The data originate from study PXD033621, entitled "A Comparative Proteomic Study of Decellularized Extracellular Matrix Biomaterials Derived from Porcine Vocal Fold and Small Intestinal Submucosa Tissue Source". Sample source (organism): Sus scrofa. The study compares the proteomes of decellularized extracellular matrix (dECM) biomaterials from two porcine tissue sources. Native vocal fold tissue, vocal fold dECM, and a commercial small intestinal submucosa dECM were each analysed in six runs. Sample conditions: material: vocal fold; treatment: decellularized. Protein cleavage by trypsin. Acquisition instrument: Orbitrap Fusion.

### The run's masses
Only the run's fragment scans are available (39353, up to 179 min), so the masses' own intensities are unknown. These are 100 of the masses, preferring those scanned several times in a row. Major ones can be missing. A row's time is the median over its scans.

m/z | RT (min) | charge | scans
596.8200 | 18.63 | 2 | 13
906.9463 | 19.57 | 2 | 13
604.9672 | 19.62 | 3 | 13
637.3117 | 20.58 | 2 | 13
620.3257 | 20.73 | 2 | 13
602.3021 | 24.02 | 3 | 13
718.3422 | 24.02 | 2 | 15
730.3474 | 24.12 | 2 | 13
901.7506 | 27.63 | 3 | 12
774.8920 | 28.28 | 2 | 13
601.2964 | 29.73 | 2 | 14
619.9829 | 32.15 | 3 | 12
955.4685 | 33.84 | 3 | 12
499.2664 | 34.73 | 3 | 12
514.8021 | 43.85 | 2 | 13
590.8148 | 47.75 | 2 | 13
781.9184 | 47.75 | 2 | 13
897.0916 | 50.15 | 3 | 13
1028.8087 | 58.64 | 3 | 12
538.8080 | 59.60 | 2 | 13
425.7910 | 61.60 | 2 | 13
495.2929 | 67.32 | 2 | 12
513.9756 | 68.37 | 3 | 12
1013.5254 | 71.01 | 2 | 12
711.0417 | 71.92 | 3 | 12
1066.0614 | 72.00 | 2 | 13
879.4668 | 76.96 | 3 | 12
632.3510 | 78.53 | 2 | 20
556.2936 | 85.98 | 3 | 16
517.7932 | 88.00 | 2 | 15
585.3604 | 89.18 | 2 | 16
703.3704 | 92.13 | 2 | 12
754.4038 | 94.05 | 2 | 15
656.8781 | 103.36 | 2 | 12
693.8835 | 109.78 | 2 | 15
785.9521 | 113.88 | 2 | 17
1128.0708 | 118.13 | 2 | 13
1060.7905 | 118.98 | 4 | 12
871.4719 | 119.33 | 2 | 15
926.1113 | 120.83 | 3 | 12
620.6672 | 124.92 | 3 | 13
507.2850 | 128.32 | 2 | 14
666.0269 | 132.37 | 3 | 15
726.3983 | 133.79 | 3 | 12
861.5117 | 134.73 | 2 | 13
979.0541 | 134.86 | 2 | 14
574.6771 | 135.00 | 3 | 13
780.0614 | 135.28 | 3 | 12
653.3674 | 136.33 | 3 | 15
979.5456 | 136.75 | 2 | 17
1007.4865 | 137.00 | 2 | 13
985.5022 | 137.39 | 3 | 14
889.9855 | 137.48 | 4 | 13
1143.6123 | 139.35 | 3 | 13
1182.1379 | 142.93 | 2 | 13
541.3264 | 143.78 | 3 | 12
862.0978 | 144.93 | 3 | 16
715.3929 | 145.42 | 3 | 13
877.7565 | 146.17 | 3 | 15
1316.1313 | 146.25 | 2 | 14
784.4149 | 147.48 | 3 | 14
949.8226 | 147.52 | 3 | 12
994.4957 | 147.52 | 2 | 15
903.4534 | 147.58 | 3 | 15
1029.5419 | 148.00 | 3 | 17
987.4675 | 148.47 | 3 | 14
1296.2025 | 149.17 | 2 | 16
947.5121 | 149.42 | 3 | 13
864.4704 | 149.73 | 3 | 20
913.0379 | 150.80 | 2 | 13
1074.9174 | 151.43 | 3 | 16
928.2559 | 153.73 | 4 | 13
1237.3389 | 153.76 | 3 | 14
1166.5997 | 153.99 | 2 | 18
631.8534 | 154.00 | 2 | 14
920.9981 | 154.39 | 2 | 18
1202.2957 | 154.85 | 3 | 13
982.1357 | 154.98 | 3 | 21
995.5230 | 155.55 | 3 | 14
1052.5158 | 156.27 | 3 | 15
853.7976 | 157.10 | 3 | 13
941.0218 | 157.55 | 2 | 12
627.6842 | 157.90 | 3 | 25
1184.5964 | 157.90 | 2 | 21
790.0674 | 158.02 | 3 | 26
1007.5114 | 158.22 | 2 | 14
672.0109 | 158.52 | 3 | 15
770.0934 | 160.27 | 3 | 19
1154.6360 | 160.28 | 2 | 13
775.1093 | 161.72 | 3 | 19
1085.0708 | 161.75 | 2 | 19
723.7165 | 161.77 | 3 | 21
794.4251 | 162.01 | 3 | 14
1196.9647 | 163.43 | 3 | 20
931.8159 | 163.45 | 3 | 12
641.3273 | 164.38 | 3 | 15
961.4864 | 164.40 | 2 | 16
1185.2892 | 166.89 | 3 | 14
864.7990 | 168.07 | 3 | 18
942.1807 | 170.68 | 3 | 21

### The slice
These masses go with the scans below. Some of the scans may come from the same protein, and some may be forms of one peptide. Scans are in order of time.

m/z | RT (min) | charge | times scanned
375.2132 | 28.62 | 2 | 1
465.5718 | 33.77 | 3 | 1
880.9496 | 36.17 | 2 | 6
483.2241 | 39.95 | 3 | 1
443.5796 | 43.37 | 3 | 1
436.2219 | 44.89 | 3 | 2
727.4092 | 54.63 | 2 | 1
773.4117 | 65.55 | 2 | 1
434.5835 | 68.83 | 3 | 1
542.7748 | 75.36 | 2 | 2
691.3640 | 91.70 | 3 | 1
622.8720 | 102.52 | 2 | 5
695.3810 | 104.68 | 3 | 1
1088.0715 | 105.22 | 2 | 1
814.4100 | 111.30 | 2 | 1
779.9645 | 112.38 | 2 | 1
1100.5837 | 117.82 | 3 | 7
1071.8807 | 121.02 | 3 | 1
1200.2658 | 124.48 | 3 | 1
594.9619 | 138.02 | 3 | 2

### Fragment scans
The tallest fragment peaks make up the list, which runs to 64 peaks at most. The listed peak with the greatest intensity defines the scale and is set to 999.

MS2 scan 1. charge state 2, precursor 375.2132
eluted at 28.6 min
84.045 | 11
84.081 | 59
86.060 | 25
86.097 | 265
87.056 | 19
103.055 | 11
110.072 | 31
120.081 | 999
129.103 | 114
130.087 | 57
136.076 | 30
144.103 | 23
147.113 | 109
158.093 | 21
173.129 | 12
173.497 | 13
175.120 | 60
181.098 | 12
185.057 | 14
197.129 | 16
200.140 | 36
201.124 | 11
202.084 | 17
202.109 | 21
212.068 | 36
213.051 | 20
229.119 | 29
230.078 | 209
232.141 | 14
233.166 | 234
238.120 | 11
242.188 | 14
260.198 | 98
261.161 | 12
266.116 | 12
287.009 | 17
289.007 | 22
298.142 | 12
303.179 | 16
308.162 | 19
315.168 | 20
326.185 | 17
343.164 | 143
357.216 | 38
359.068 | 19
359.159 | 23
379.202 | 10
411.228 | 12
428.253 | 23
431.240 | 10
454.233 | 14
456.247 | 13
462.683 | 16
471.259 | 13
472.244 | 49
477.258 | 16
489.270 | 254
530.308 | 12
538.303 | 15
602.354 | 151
Labelled peaks: no assignments
Putative peptide: none found

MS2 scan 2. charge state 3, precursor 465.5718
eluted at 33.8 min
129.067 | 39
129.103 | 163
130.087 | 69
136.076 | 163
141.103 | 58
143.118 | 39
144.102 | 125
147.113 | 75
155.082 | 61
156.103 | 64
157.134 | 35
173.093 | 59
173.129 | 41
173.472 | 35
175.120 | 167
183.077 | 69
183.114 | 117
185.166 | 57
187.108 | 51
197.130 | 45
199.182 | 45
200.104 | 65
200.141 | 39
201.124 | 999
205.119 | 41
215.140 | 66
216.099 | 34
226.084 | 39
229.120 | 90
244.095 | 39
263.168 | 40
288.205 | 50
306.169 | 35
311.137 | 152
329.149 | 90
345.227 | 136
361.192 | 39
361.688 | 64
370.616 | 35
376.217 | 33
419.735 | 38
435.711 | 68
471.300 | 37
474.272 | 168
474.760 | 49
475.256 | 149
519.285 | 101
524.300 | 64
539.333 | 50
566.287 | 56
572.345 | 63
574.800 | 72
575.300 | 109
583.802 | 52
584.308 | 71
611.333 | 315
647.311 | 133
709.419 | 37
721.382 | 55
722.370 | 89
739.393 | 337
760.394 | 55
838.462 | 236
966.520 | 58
Labelled peaks: 175.12 [y1], 288.21 [y2], 345.23 [y3], 474.27 [y4], 611.33 [y5], 306.17 [y5^2+], 739.39 [y6], 838.46 [y7], 419.74 [y7^2+], 966.52 [y8], 519.29 [y9^2+], 583.80 [y10^2+], 229.12 [b2], 721.38 [y6-18], 722.37 [y6-17], 361.19 [y6-18^2+], 361.69 [y6-17^2+], 474.76 [y8-18^2+], 475.26 [y8-17^2+], 574.80 [y10-18^2+], 575.30 [y10-17^2+], 201.12 [a2], 200.10 [int(AQ)], 311.14 [int(EAQ-18)], 329.15 [int(EAQ)], 584.31 [y10^2+ M+1]
Putative peptide: DIEAQVQHEGLR
Match confidence: 0.99

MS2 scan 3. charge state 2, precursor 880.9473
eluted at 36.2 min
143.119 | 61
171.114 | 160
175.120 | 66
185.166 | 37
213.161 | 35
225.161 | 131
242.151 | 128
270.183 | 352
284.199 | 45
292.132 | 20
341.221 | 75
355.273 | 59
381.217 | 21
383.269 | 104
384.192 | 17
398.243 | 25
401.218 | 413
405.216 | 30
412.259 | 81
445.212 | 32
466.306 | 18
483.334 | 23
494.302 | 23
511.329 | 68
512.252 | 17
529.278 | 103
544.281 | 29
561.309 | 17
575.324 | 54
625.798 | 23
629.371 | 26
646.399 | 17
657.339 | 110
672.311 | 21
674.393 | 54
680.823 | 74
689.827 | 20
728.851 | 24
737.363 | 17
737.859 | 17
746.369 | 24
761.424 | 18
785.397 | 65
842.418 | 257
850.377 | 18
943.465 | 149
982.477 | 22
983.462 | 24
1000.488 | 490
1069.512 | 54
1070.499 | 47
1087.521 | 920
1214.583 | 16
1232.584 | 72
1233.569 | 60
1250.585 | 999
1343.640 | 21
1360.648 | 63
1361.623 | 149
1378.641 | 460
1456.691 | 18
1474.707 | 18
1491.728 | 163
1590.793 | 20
Labelled peaks: 175.12 [y1], 401.22 [y3], 529.28 [y4], 657.34 [y5], 785.40 [y6], 842.42 [y7], 943.47 [y8], 1000.49 [y9], 1087.52 [y10], 1250.59 [y11], 625.80 [y11^2+], 1378.64 [y12], 689.83 [y12^2+], 1491.73 [y13], 746.37 [y13^2+], 1590.79 [y14], 171.11 [b2], 270.18 [b3], 383.27 [b4], 511.33 [b5], 674.39 [b6], 761.42 [b7], 384.19 [y3-17], 512.25 [y4-17], 982.48 [y9-18], 983.46 [y9-17], 1069.51 [y10-18], 1070.50 [y10-17], 1232.58 [y11-18], 1233.57 [y11-17], 1361.62 [y12-17], 680.82 [y12-18^2+], 1474.71 [y13-17], 737.36 [y13-18^2+], 737.86 [y13-17^2+], 494.30 [b5-17], 143.12 [a2], 355.27 [a4], 483.33 [a5], 646.40 [a6], 185.17 [int(VL-28)], 213.16 [int(VL)], 242.15 [int(LQ)], 284.20 [int(AVL)], 292.13 [int(QY)], 341.22 [int(VLQ)], 405.22 [int(LQY)], 412.26 [int(AVLQ)]
Putative peptide: VAVLQYSGTGQQQPER
Match confidence: 0.99

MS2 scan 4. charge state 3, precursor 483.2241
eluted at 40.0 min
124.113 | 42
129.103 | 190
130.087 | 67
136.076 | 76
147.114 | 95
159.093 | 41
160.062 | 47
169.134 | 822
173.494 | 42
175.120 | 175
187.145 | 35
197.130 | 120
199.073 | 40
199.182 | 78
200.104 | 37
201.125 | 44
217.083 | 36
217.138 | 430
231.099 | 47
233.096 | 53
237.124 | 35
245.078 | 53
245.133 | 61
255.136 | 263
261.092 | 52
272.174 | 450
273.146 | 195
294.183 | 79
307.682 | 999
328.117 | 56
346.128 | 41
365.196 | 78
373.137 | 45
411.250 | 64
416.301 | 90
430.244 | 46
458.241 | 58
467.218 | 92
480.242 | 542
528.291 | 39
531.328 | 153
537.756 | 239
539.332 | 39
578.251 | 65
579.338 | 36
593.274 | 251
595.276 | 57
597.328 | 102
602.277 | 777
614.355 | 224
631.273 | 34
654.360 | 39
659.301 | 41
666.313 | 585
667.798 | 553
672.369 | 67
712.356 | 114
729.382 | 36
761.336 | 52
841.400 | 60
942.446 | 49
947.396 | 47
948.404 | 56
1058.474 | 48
Labelled peaks: 175.12 [y1], 272.17 [y2], 614.36 [y4], 307.68 [y4^2+], 729.38 [y5], 365.20 [y5^2+], 480.24 [y7^2+], 537.76 [y8^2+], 602.28 [y9^2+], 667.80 [y10^2+], 245.13 [b2], 411.25 [y3-17], 597.33 [y4-17], 712.36 [y5-17], 841.40 [y6-17], 942.45 [y7-17], 593.27 [y9-18^2+], 217.14 [a2], 199.07 [int(DT-18)], 217.08 [int(DT)], 231.10 [int(TE)], 233.10 [int(ME-28)], 245.08 [int(ED)], 261.09 [int(ME)], 328.12 [int(EDT-18)], 346.13 [int(EDT)], 159.09 [imm(W)]
Putative peptide: LMEDTEDWRPR
Match confidence: 0.99

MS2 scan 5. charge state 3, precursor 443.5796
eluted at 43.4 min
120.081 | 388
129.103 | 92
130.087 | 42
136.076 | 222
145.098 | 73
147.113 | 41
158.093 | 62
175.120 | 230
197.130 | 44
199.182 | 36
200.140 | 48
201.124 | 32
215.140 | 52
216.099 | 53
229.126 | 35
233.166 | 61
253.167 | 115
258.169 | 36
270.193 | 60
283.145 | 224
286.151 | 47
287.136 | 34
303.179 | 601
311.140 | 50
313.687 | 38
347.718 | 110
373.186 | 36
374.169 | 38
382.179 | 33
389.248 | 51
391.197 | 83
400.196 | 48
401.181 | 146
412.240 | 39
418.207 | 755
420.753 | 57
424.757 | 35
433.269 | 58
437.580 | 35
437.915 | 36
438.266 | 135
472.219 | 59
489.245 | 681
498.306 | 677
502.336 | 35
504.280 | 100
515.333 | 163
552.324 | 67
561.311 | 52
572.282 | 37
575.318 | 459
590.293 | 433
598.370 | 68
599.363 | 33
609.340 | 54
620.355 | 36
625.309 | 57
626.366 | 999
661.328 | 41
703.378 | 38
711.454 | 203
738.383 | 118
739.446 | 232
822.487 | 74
Labelled peaks: 175.12 [y1], 303.18 [y3], 418.21 [y4], 489.25 [y5], 590.29 [y6], 703.38 [y7], 270.19 [b2], 498.31 [b4], 626.37 [b5], 313.69 [b5^2+], 739.45 [b6], 420.75 [b7^2+], 158.09 [y1-17], 286.15 [y3-17], 400.20 [y4-18], 401.18 [y4-17], 472.22 [y5-17], 572.28 [y6-18], 287.14 [y6-17^2+], 253.17 [b2-17], 609.34 [b5-17], 822.49 [b7-18], 412.24 [b7-17^2+], 598.37 [a5], 711.45 [a6], 437.58 [p-18^3+], 197.13 [int(LT-18)], 215.14 [int(LT)], 437.92 [p-18^3+ M+1]
Putative peptide: LRLDQLTAN(deam)GAR
Match confidence: 0.99

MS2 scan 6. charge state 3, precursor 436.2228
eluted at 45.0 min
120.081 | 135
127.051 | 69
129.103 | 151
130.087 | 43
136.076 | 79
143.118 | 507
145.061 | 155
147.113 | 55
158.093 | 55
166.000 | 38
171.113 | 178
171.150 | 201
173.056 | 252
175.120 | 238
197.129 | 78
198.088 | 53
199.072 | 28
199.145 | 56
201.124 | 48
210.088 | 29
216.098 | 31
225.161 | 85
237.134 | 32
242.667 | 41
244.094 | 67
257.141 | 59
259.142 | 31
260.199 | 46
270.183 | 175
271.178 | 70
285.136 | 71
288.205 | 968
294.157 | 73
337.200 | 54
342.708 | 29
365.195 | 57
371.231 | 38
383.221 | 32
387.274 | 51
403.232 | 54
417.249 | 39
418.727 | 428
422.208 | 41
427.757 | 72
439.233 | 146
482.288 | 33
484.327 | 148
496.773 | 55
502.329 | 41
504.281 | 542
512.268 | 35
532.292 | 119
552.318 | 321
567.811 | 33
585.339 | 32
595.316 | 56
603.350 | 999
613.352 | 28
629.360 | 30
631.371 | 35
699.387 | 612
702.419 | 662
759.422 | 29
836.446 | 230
Labelled peaks: 175.12 [y1], 439.23 [y3], 552.32 [y4], 699.39 [y5], 836.45 [y6], 418.73 [y6^2+], 496.77 [y8^2+], 532.29 [y9^2+], 567.81 [y10^2+], 173.06 [b2], 244.09 [b3], 158.09 [y1-17], 259.14 [y2-17], 422.21 [y3-17], 145.06 [a2], 216.10 [a3], 294.16 [int(GVH)], 365.20 [int(AGVH)], 120.08 [imm(F)], 136.08 [imm(Y)]
Putative peptide: DGAAGVHFIYTR
Match confidence: 0.99

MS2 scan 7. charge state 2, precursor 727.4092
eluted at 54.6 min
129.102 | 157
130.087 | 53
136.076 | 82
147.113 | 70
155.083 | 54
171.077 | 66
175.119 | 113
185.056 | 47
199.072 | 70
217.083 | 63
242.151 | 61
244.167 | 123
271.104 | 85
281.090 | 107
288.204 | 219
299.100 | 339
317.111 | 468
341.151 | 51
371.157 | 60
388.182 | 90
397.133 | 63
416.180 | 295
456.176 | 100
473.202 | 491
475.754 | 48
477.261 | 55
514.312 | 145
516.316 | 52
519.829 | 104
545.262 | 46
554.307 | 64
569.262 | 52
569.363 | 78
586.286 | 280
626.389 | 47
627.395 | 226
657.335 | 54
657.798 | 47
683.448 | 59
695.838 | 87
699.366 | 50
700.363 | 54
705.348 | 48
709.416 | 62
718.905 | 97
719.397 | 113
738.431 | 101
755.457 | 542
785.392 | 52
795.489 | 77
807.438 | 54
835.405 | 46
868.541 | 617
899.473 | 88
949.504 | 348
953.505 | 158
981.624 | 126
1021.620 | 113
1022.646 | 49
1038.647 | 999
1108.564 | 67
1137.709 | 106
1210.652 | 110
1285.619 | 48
Labelled peaks: 147.11 [y1], 244.17 [y2], 514.31 [y4], 627.40 [y5], 755.46 [y6], 868.54 [y7], 981.62 [y8], 1038.65 [y9], 519.83 [y9^2+], 1137.71 [y10], 569.36 [y10^2+], 626.39 [y11^2+], 317.11 [b3], 416.18 [b4], 473.20 [b5], 586.29 [b6], 699.37 [b7], 1210.65 [b11], 129.10 [y1-18], 130.09 [y1-17], 738.43 [y6-17], 1021.62 [y9-17], 185.06 [b2-18], 299.10 [b3-18], 456.18 [b5-17], 569.26 [b6-17], 388.18 [a4], 718.91 [p-17^2+], 242.15 [int(IQ)]
Putative peptide: (fo)-SSNVGLIQLNRPK
Match confidence: 0.80
Runners-up: S(fo)SNVGLIQLNRPK [0.05]; SS(fo)NVGLIQLNRPK [0.05]
The doubt is over which residue is modified.

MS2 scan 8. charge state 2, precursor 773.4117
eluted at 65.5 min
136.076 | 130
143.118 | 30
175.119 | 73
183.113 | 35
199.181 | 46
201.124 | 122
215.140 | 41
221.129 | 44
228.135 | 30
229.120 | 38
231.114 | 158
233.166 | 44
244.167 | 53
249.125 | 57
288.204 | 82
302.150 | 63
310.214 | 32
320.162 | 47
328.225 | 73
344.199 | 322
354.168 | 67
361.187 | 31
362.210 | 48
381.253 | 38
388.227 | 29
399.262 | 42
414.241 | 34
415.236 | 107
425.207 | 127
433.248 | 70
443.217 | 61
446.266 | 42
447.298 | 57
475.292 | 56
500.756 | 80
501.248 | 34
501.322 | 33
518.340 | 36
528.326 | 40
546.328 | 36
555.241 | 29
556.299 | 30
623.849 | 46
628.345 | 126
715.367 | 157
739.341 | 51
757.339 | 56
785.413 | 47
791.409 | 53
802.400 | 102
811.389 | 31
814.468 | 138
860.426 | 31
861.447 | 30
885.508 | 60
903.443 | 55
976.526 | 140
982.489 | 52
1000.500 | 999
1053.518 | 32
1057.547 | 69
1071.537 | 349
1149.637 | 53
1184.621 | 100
Labelled peaks: 244.17 [y2], 446.27 [y4], 715.37 [y7], 802.40 [y8], 903.44 [y9], 1000.50 [y10], 500.76 [y10^2+], 1071.54 [y11], 1184.62 [y12], 249.13 [b2], 362.21 [b3], 475.29 [b4], 546.33 [b5], 443.22 [y9-18^2+], 982.49 [y10-18], 1053.52 [y11-18], 231.11 [b2-18], 344.20 [b3-18], 528.33 [b5-18], 221.13 [a2], 447.30 [a4], 518.34 [a5], 215.14 [int(TL)], 310.21 [int(TLL-18)], 328.23 [int(TLL)], 399.26 [int(TLLA)], 555.24 [int(PTSPGD)]
Putative peptide: FTLLAPTSPGDTTPK
Match confidence: 0.99

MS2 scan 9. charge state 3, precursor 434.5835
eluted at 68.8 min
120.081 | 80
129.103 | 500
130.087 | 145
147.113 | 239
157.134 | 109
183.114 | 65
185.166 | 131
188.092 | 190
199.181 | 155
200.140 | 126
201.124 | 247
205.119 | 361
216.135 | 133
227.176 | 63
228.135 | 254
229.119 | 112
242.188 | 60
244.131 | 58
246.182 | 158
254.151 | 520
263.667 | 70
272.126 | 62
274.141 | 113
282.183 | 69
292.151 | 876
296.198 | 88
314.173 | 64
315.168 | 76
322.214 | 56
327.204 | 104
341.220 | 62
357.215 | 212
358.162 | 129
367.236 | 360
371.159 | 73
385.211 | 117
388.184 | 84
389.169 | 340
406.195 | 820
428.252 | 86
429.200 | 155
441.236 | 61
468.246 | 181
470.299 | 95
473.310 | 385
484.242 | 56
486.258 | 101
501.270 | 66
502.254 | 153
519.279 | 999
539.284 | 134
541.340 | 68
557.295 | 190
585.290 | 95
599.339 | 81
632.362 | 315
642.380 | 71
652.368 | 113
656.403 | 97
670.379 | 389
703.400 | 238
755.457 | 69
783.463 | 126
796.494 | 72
Labelled peaks: no assignments
Putative peptide: not identified

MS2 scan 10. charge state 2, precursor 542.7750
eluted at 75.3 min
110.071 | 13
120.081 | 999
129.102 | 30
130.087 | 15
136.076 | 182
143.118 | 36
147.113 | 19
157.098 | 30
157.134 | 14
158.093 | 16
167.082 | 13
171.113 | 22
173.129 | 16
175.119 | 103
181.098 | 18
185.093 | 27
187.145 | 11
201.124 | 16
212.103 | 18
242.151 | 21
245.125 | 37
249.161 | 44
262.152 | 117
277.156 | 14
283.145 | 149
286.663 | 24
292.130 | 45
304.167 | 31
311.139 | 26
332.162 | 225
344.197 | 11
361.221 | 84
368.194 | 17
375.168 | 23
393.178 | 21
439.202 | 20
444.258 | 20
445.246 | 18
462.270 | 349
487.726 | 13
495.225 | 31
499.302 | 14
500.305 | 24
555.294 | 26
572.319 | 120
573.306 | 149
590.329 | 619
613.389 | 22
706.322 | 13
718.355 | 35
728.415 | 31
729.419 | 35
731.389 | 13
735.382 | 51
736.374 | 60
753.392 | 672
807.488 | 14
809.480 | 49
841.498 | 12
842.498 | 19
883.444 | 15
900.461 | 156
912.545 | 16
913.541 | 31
Labelled peaks: 175.12 [y1], 262.15 [y2], 361.22 [y3], 462.27 [y4], 590.33 [y5], 753.39 [y6], 900.46 [y7], 185.09 [b2], 332.16 [b3], 495.23 [b4], 158.09 [y1-17], 245.13 [y2-17], 344.20 [y3-17], 444.26 [y4-18], 445.25 [y4-17], 572.32 [y5-18], 573.31 [y5-17], 286.66 [y5-18^2+], 735.38 [y6-18], 368.19 [y6-18^2+], 167.08 [b2-18], 706.32 [b6-18], 157.10 [a2], 304.17 [a3], 173.13 [int(TV-28)], 201.12 [int(TV)], 283.15 [int(FY-28)], 292.13 [int(YQ)], 311.14 [int(FY)], 375.17 [int(YQT-18)], 393.18 [int(YQT)], 439.20 [int(FYQ)], 120.08 [imm(F)], 136.08 [imm(Y)]
Putative peptide: (fo)-GVFYQTVSR
Match confidence: 0.90

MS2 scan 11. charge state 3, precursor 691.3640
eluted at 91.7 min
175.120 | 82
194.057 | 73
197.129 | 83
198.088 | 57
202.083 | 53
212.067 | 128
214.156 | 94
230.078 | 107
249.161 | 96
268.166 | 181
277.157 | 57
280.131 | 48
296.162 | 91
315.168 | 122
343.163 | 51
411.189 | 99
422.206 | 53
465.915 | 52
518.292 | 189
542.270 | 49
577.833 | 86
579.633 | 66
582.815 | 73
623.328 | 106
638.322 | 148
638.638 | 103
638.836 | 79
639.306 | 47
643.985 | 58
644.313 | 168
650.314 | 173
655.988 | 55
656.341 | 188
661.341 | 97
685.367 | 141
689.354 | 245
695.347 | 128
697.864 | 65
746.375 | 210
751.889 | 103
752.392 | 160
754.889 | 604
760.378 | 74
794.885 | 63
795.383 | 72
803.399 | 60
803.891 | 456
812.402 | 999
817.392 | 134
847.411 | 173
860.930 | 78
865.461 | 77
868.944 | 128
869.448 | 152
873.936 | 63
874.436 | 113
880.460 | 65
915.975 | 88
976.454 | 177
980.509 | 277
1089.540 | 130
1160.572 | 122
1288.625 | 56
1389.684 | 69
Labelled peaks: 175.12 [y1], 760.38 [y6], 847.41 [y7], 976.45 [y8], 1089.54 [y9], 1160.57 [y10], 1288.63 [y11], 1389.68 [y12], 695.35 [y12^2+], 751.89 [y13^2+], 880.46 [y16^2+], 915.98 [y17^2+], 296.16 [b3-17], 752.39 [b15-17^2+], 214.16 [a2], 685.37 [p-18^3+]
Putative peptide: QLAGSLLTQALESHAETFR
Match confidence: 0.99

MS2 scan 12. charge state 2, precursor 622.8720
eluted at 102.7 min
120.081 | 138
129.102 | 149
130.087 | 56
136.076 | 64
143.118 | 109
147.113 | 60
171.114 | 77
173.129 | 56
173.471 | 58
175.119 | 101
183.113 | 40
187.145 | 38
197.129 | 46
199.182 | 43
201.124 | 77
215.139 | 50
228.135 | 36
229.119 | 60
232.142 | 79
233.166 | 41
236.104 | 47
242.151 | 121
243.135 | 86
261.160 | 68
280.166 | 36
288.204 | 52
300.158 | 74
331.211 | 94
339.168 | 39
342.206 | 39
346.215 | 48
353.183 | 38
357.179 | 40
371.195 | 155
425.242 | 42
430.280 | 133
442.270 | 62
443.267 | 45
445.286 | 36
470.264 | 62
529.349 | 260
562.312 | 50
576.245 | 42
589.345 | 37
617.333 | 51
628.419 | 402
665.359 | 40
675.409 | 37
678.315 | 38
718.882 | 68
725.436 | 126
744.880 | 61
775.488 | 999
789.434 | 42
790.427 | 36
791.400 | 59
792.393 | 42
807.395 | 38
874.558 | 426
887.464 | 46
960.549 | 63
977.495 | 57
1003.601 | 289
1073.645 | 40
Labelled peaks: 175.12 [y1], 232.14 [y2], 331.21 [y3], 430.28 [y4], 529.35 [y5], 628.42 [y6], 775.49 [y7], 874.56 [y8], 1003.60 [y9], 242.15 [b3], 371.20 [b4], 470.26 [b5], 617.33 [b6], 353.18 [b4-18], 442.27 [a5], 143.12 [int(GL-28)], 171.11 [int(GL)], 201.12 [int(EV-28)], 215.14 [int(LE-28)], 229.12 [int(EV)], 243.14 [int(LE)], 300.16 [int(GLE)], 342.21 [int(LEV)], 346.22 [int(VFV)], 445.29 [int(VFVV)], 120.08 [imm(F)]
Putative peptide: AGLEVFVVVVGR
Match confidence: 0.99

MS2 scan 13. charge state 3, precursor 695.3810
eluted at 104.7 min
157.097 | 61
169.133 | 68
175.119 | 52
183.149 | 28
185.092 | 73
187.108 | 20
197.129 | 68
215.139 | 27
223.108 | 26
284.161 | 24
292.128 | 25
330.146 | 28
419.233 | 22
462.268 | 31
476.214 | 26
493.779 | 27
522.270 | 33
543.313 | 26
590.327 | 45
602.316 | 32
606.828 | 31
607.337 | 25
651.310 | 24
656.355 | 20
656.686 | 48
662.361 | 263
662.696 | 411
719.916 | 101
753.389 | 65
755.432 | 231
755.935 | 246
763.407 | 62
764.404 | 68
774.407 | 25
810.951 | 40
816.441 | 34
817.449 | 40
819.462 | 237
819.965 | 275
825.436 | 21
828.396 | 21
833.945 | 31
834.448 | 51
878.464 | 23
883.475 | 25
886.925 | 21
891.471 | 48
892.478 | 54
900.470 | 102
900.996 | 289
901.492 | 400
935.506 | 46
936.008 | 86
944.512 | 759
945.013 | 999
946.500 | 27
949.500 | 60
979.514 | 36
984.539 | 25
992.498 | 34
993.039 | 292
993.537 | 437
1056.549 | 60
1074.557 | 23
Relative to scan 10, the neutral mass is about 999.59 Da heavier. Shared peaks include scan 10's y1, y4, y5, y6 and y7.
Labelled peaks: 175.12 [y1], 462.27 [y4], 590.33 [y5], 753.39 [y6], 900.47 [y7], 1056.55 [y9], 606.83 [y10^2+], 719.92 [y12^2+], 755.43 [y13^2+], 819.46 [y14^2+], 901.00 [y15^2+], 944.51 [y16^2+], 993.04 [y17^2+], 662.36 [y17^3+], 197.13 [b2], 284.16 [b3], 543.31 [b10^2+], 810.95 [y14-17^2+], 892.48 [y15-17^2+], 935.51 [y16-18^2+], 936.01 [y16-17^2+], 946.50 [b17-18^2+], 169.13 [a2], 476.21 [int(PSYQ)], 662.70 [y17^3+ M+1], 755.94 [y13^2+ M+1], 819.97 [y14^2+ M+1], 901.49 [y15^2+ M+1], 945.01 [y16^2+ M+1], 993.54 [y17^2+ M+1]
Putative peptide: VPSYQALLRGVFYQTVSR
Match confidence: 0.99

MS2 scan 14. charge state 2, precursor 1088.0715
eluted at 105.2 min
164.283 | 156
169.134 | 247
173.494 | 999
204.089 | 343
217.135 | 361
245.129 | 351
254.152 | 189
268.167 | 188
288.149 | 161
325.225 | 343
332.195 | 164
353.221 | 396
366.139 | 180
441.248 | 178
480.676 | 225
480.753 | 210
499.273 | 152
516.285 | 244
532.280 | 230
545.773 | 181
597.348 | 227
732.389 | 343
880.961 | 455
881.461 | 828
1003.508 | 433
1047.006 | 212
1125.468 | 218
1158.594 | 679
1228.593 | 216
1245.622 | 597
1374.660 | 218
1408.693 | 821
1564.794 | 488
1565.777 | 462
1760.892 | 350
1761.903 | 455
Labelled peaks: 332.20 [y3], 532.28 [y5], 732.39 [y7], 1158.59 [y11], 1245.62 [y12], 1408.69 [y13], 1564.79 [y15], 1760.89 [y17], 880.96 [y17^2+], 268.17 [b3], 1228.59 [y12-17], 254.15 [int(PVG)], 353.22 [int(PVGV)], 441.25 [int(PFPV)], 516.29 [int(PVGVY)], 881.46 [y17^2+ M+1], 1761.90 [y17 M+1]
Putative peptide: GIPFPVGVYSPESISIAENAK
Match confidence: 0.90

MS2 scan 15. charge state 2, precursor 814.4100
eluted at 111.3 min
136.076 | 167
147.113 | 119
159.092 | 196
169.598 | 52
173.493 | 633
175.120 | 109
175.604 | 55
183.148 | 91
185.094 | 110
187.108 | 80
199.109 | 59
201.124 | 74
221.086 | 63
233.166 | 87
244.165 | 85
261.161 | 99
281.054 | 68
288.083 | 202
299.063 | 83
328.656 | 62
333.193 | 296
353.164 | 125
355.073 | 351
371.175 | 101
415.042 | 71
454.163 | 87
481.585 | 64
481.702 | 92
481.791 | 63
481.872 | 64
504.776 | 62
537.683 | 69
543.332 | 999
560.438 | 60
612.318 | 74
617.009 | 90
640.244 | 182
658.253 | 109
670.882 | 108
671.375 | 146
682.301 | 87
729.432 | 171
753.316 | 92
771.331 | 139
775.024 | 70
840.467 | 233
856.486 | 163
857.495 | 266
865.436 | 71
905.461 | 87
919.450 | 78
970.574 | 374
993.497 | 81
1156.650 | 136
Labelled peaks: 147.11 [y1], 333.19 [y2], 543.33 [y4], 729.43 [y6], 857.50 [y7], 970.57 [y8], 1156.65 [y9], 288.08 [b3], 658.25 [b6], 771.33 [b7], 840.47 [y7-17], 454.16 [b5-18], 640.24 [b6-18], 753.32 [b7-18], 185.09 [int(PS)], 187.11 [int(SV)], 353.16 [int(PSW-18)], 371.18 [int(PSW)], 612.32 [int(PSWIQ)], 159.09 [imm(W)]
Putative peptide: DGDPSWIQSVPIWK
Match confidence: 0.99

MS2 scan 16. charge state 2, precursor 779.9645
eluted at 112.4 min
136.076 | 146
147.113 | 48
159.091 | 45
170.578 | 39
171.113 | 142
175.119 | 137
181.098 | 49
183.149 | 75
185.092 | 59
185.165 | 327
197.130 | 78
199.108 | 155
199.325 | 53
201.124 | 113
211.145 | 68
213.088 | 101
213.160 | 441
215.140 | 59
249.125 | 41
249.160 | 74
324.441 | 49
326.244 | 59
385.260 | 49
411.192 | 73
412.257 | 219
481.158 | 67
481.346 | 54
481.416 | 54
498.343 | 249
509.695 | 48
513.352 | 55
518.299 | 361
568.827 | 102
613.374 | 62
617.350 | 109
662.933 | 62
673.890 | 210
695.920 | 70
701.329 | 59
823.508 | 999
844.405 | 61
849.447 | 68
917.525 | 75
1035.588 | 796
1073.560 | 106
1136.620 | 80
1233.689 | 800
Labelled peaks: 175.12 [y1], 385.26 [y3], 498.34 [y4], 613.37 [y5], 823.51 [y7], 412.26 [y7^2+], 1035.59 [y9], 518.30 [y9^2+], 1136.62 [y10], 568.83 [y10^2+], 1233.69 [y11], 617.35 [y11^2+], 673.89 [y12^2+], 213.16 [b2], 326.24 [b3], 185.17 [a2], 171.11 [int(PT-28)], 181.10 [int(PT-18)], 183.15 [int(LP-28)], 185.09 [int(PD-28)], 199.11 [int(PT)], 211.15 [int(LP)], 213.09 [int(PD)], 411.19 [int(PTPD)]
Putative peptide: LVLPTPDPLDLPLR
Match confidence: 0.99

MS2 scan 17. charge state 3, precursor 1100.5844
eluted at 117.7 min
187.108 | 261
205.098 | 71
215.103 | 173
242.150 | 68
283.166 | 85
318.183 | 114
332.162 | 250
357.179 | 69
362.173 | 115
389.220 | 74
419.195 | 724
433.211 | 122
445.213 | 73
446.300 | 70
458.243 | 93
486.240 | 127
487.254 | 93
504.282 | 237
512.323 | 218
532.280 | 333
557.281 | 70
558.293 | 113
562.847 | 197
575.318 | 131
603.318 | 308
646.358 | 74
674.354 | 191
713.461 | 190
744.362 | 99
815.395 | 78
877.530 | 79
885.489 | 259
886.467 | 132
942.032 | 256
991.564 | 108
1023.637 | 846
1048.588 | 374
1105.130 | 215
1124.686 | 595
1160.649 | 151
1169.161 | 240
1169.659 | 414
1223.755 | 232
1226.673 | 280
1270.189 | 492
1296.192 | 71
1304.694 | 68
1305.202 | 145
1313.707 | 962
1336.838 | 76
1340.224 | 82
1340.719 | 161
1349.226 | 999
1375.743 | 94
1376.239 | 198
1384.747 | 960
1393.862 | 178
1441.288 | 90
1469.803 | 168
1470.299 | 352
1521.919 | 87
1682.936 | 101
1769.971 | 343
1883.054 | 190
Labelled peaks: 446.30 [y4], 713.46 [y7], 1023.64 [y10], 512.32 [y10^2+], 1124.69 [y11], 562.85 [y11^2+], 1223.76 [y12], 1336.84 [y13], 1393.86 [y14], 1521.92 [y15], 1682.94 [y16], 1769.97 [y17], 885.49 [y17^2+], 1883.05 [y18], 942.03 [y18^2+], 991.56 [y19^2+], 1048.59 [y20^2+], 1105.13 [y21^2+], 1169.16 [y22^2+], 1226.67 [y23^2+], 1270.19 [y24^2+], 1313.71 [y25^2+], 1349.23 [y26^2+], 1384.75 [y27^2+], 1441.29 [y28^2+], 1469.80 [y29^2+], 215.10 [b2], 362.17 [b3], 419.20 [b4], 532.28 [b5], 603.32 [b6], 674.35 [b7], 1160.65 [y22-17^2+], 1304.69 [y25-18^2+], 1305.20 [y25-17^2+], 1340.22 [y26-18^2+], 1340.72 [y26-17^2+], 1375.74 [y27-18^2+], 1376.24 [y27-17^2+], 187.11 [a2], 504.28 [a5], 575.32 [a6], 646.36 [a7], 205.10 [int(FG)], 242.15 [int(QL)], 318.18 [int(FGL)], 357.18 [int(DQL)], 389.22 [int(FGLA)], 1169.66 [y22^2+ M+1], 1470.30 [y29^2+ M+1]
Putative peptide: DVFGLAASSDQLNVISC(cm)QGLVTPGRPGISLVK
Match confidence: 0.99

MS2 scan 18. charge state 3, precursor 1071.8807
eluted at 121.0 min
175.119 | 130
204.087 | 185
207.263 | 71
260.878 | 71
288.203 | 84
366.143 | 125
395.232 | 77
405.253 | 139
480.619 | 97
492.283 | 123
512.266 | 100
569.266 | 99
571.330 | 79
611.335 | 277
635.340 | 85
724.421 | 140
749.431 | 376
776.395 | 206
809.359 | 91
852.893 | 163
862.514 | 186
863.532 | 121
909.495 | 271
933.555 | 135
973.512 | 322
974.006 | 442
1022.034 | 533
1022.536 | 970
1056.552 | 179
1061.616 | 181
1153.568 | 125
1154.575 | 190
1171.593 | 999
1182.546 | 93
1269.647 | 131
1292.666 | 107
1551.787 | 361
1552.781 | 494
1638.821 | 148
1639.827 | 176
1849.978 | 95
Labelled peaks: 175.12 [y1], 288.20 [y2], 749.43 [y6], 862.51 [y7], 933.56 [y8], 1061.62 [y9], 1551.79 [y13], 776.40 [y13^2+], 1638.82 [y14], 973.51 [y17^2+], 1022.03 [y18^2+], 512.27 [b4], 611.34 [b5], 724.42 [b6], 909.50 [b8], 1056.55 [b9], 1171.59 [b10], 1153.57 [b10-18], 1154.58 [b10-17], 395.23 [int(PPIS)], 405.25 [int(PPPI)], 492.28 [int(PPPIS)], 974.01 [y17^2+ M+1], 1022.54 [y18^2+ M+1], 1552.78 [y13 M+1], 1639.83 [y14 M+1]
Putative peptide: VQFHVLNAFDPPPISPYDDQALGYQLLR
Match confidence: 0.99

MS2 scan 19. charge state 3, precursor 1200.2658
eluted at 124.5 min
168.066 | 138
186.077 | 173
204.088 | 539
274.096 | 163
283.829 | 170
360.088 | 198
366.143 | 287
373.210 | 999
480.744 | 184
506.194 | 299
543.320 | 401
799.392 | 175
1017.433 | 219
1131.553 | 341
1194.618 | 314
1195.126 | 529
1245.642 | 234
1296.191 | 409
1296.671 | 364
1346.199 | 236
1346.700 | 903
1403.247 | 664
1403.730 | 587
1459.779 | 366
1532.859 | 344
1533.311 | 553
Labelled peaks: no assignments
Putative peptide: no confident match

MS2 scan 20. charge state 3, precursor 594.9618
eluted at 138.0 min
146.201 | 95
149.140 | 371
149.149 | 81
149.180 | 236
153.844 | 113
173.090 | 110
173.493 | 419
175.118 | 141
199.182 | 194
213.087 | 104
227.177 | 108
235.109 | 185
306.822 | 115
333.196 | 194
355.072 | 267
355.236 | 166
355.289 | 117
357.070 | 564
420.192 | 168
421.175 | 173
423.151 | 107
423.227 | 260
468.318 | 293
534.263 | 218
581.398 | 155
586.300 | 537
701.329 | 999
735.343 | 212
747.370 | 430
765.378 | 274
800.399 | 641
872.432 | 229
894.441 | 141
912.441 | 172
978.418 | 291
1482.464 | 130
Labelled peaks: 175.12 [y1], 423.23 [y3], 586.30 [y4], 701.33 [y5], 800.40 [y6], 765.38 [b7], 912.44 [b8], 420.19 [b4-18], 421.18 [b4-17], 534.26 [b5-17], 747.37 [b7-18], 894.44 [b8-18], 213.09 [int(PD)]
Putative peptide: QPPDLVDFAVDYFTR
Match confidence: 0.99

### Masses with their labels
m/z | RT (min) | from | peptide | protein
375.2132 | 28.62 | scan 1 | unknown | -
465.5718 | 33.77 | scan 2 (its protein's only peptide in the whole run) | DIEAQVQHEGLR | GDH/6PGL endoplasmic bifunctional protein (A0A8D1M2Y9) (rests on one peptide)
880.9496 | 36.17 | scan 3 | VAVLQYSGTGQQQPER | Collagen alpha-1(VI) chain (A0A480QX91)
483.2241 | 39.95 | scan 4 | LMEDTEDWRPR | PDLIM5
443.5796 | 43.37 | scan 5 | LRLDQLTAN(deam)GAR | Glial fibrillary acidic protein (A0A8D0NNR1)
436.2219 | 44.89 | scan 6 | DGAAGVHFIYTR | HNRNPF
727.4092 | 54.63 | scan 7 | (fo)-SSNVGLIQLNRPK (site uncertain) | ECHS1
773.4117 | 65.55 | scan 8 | FTLLAPTSPGDTTPK | MOGS
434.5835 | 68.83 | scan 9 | unknown | -
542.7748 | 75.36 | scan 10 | (fo)-GVFYQTVSR | Collagen alpha-1(VI) chain (A0A480QX91)
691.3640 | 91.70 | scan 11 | QLAGSLLTQALESHAETFR | MOGS
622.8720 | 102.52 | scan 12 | AGLEVFVVVVGR | Collagen alpha-1(VI) chain (A0A480QX91)
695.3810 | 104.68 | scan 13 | VPSYQALLRGVFYQTVSR | Collagen alpha-1(VI) chain (A0A480QX91)
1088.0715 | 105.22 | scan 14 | GIPFPVGVYSPESISIAENAK | SULT2B1
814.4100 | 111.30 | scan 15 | DGDPSWIQSVPIWK | SULT2B1
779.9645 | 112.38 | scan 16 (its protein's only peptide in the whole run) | LVLPTPDPLDLPLR | SKIC2 (rests on one peptide)
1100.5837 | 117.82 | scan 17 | DVFGLAASSDQLNVISC(cm)QGLVTPGRPGISLVK | Collagen alpha-1(VI) chain (A0A480QX91)
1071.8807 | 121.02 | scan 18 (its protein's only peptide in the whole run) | VQFHVLNAFDPPPISPYDDQALGYQLLR | PM20D1 (rests on one peptide)
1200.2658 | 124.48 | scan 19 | unknown | -
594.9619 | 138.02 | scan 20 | QPPDLVDFAVDYFTR | PRKAR2A

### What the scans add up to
- Scans 3, 10, 12, 13 and 17: 5 peptides of Collagen alpha-1(VI) chain (A0A480QX91). These scans cover residues 880-911, 994-1009, 1086-1097 and 1127-1144 of its 1149 residues.
- Scans 8 and 11: 2 peptides of Mannosyl-oligosaccharide glucosidase (MOGS, K7N7E7). These scans cover residues 242-256 and 353-371 of its 839 residues.
- Scans 14 and 15: 2 peptides of Sulfotransferase (SULT2B1, A0A8D1CWK4). These scans cover residues 48-68 and 97-110 of its 350 residues.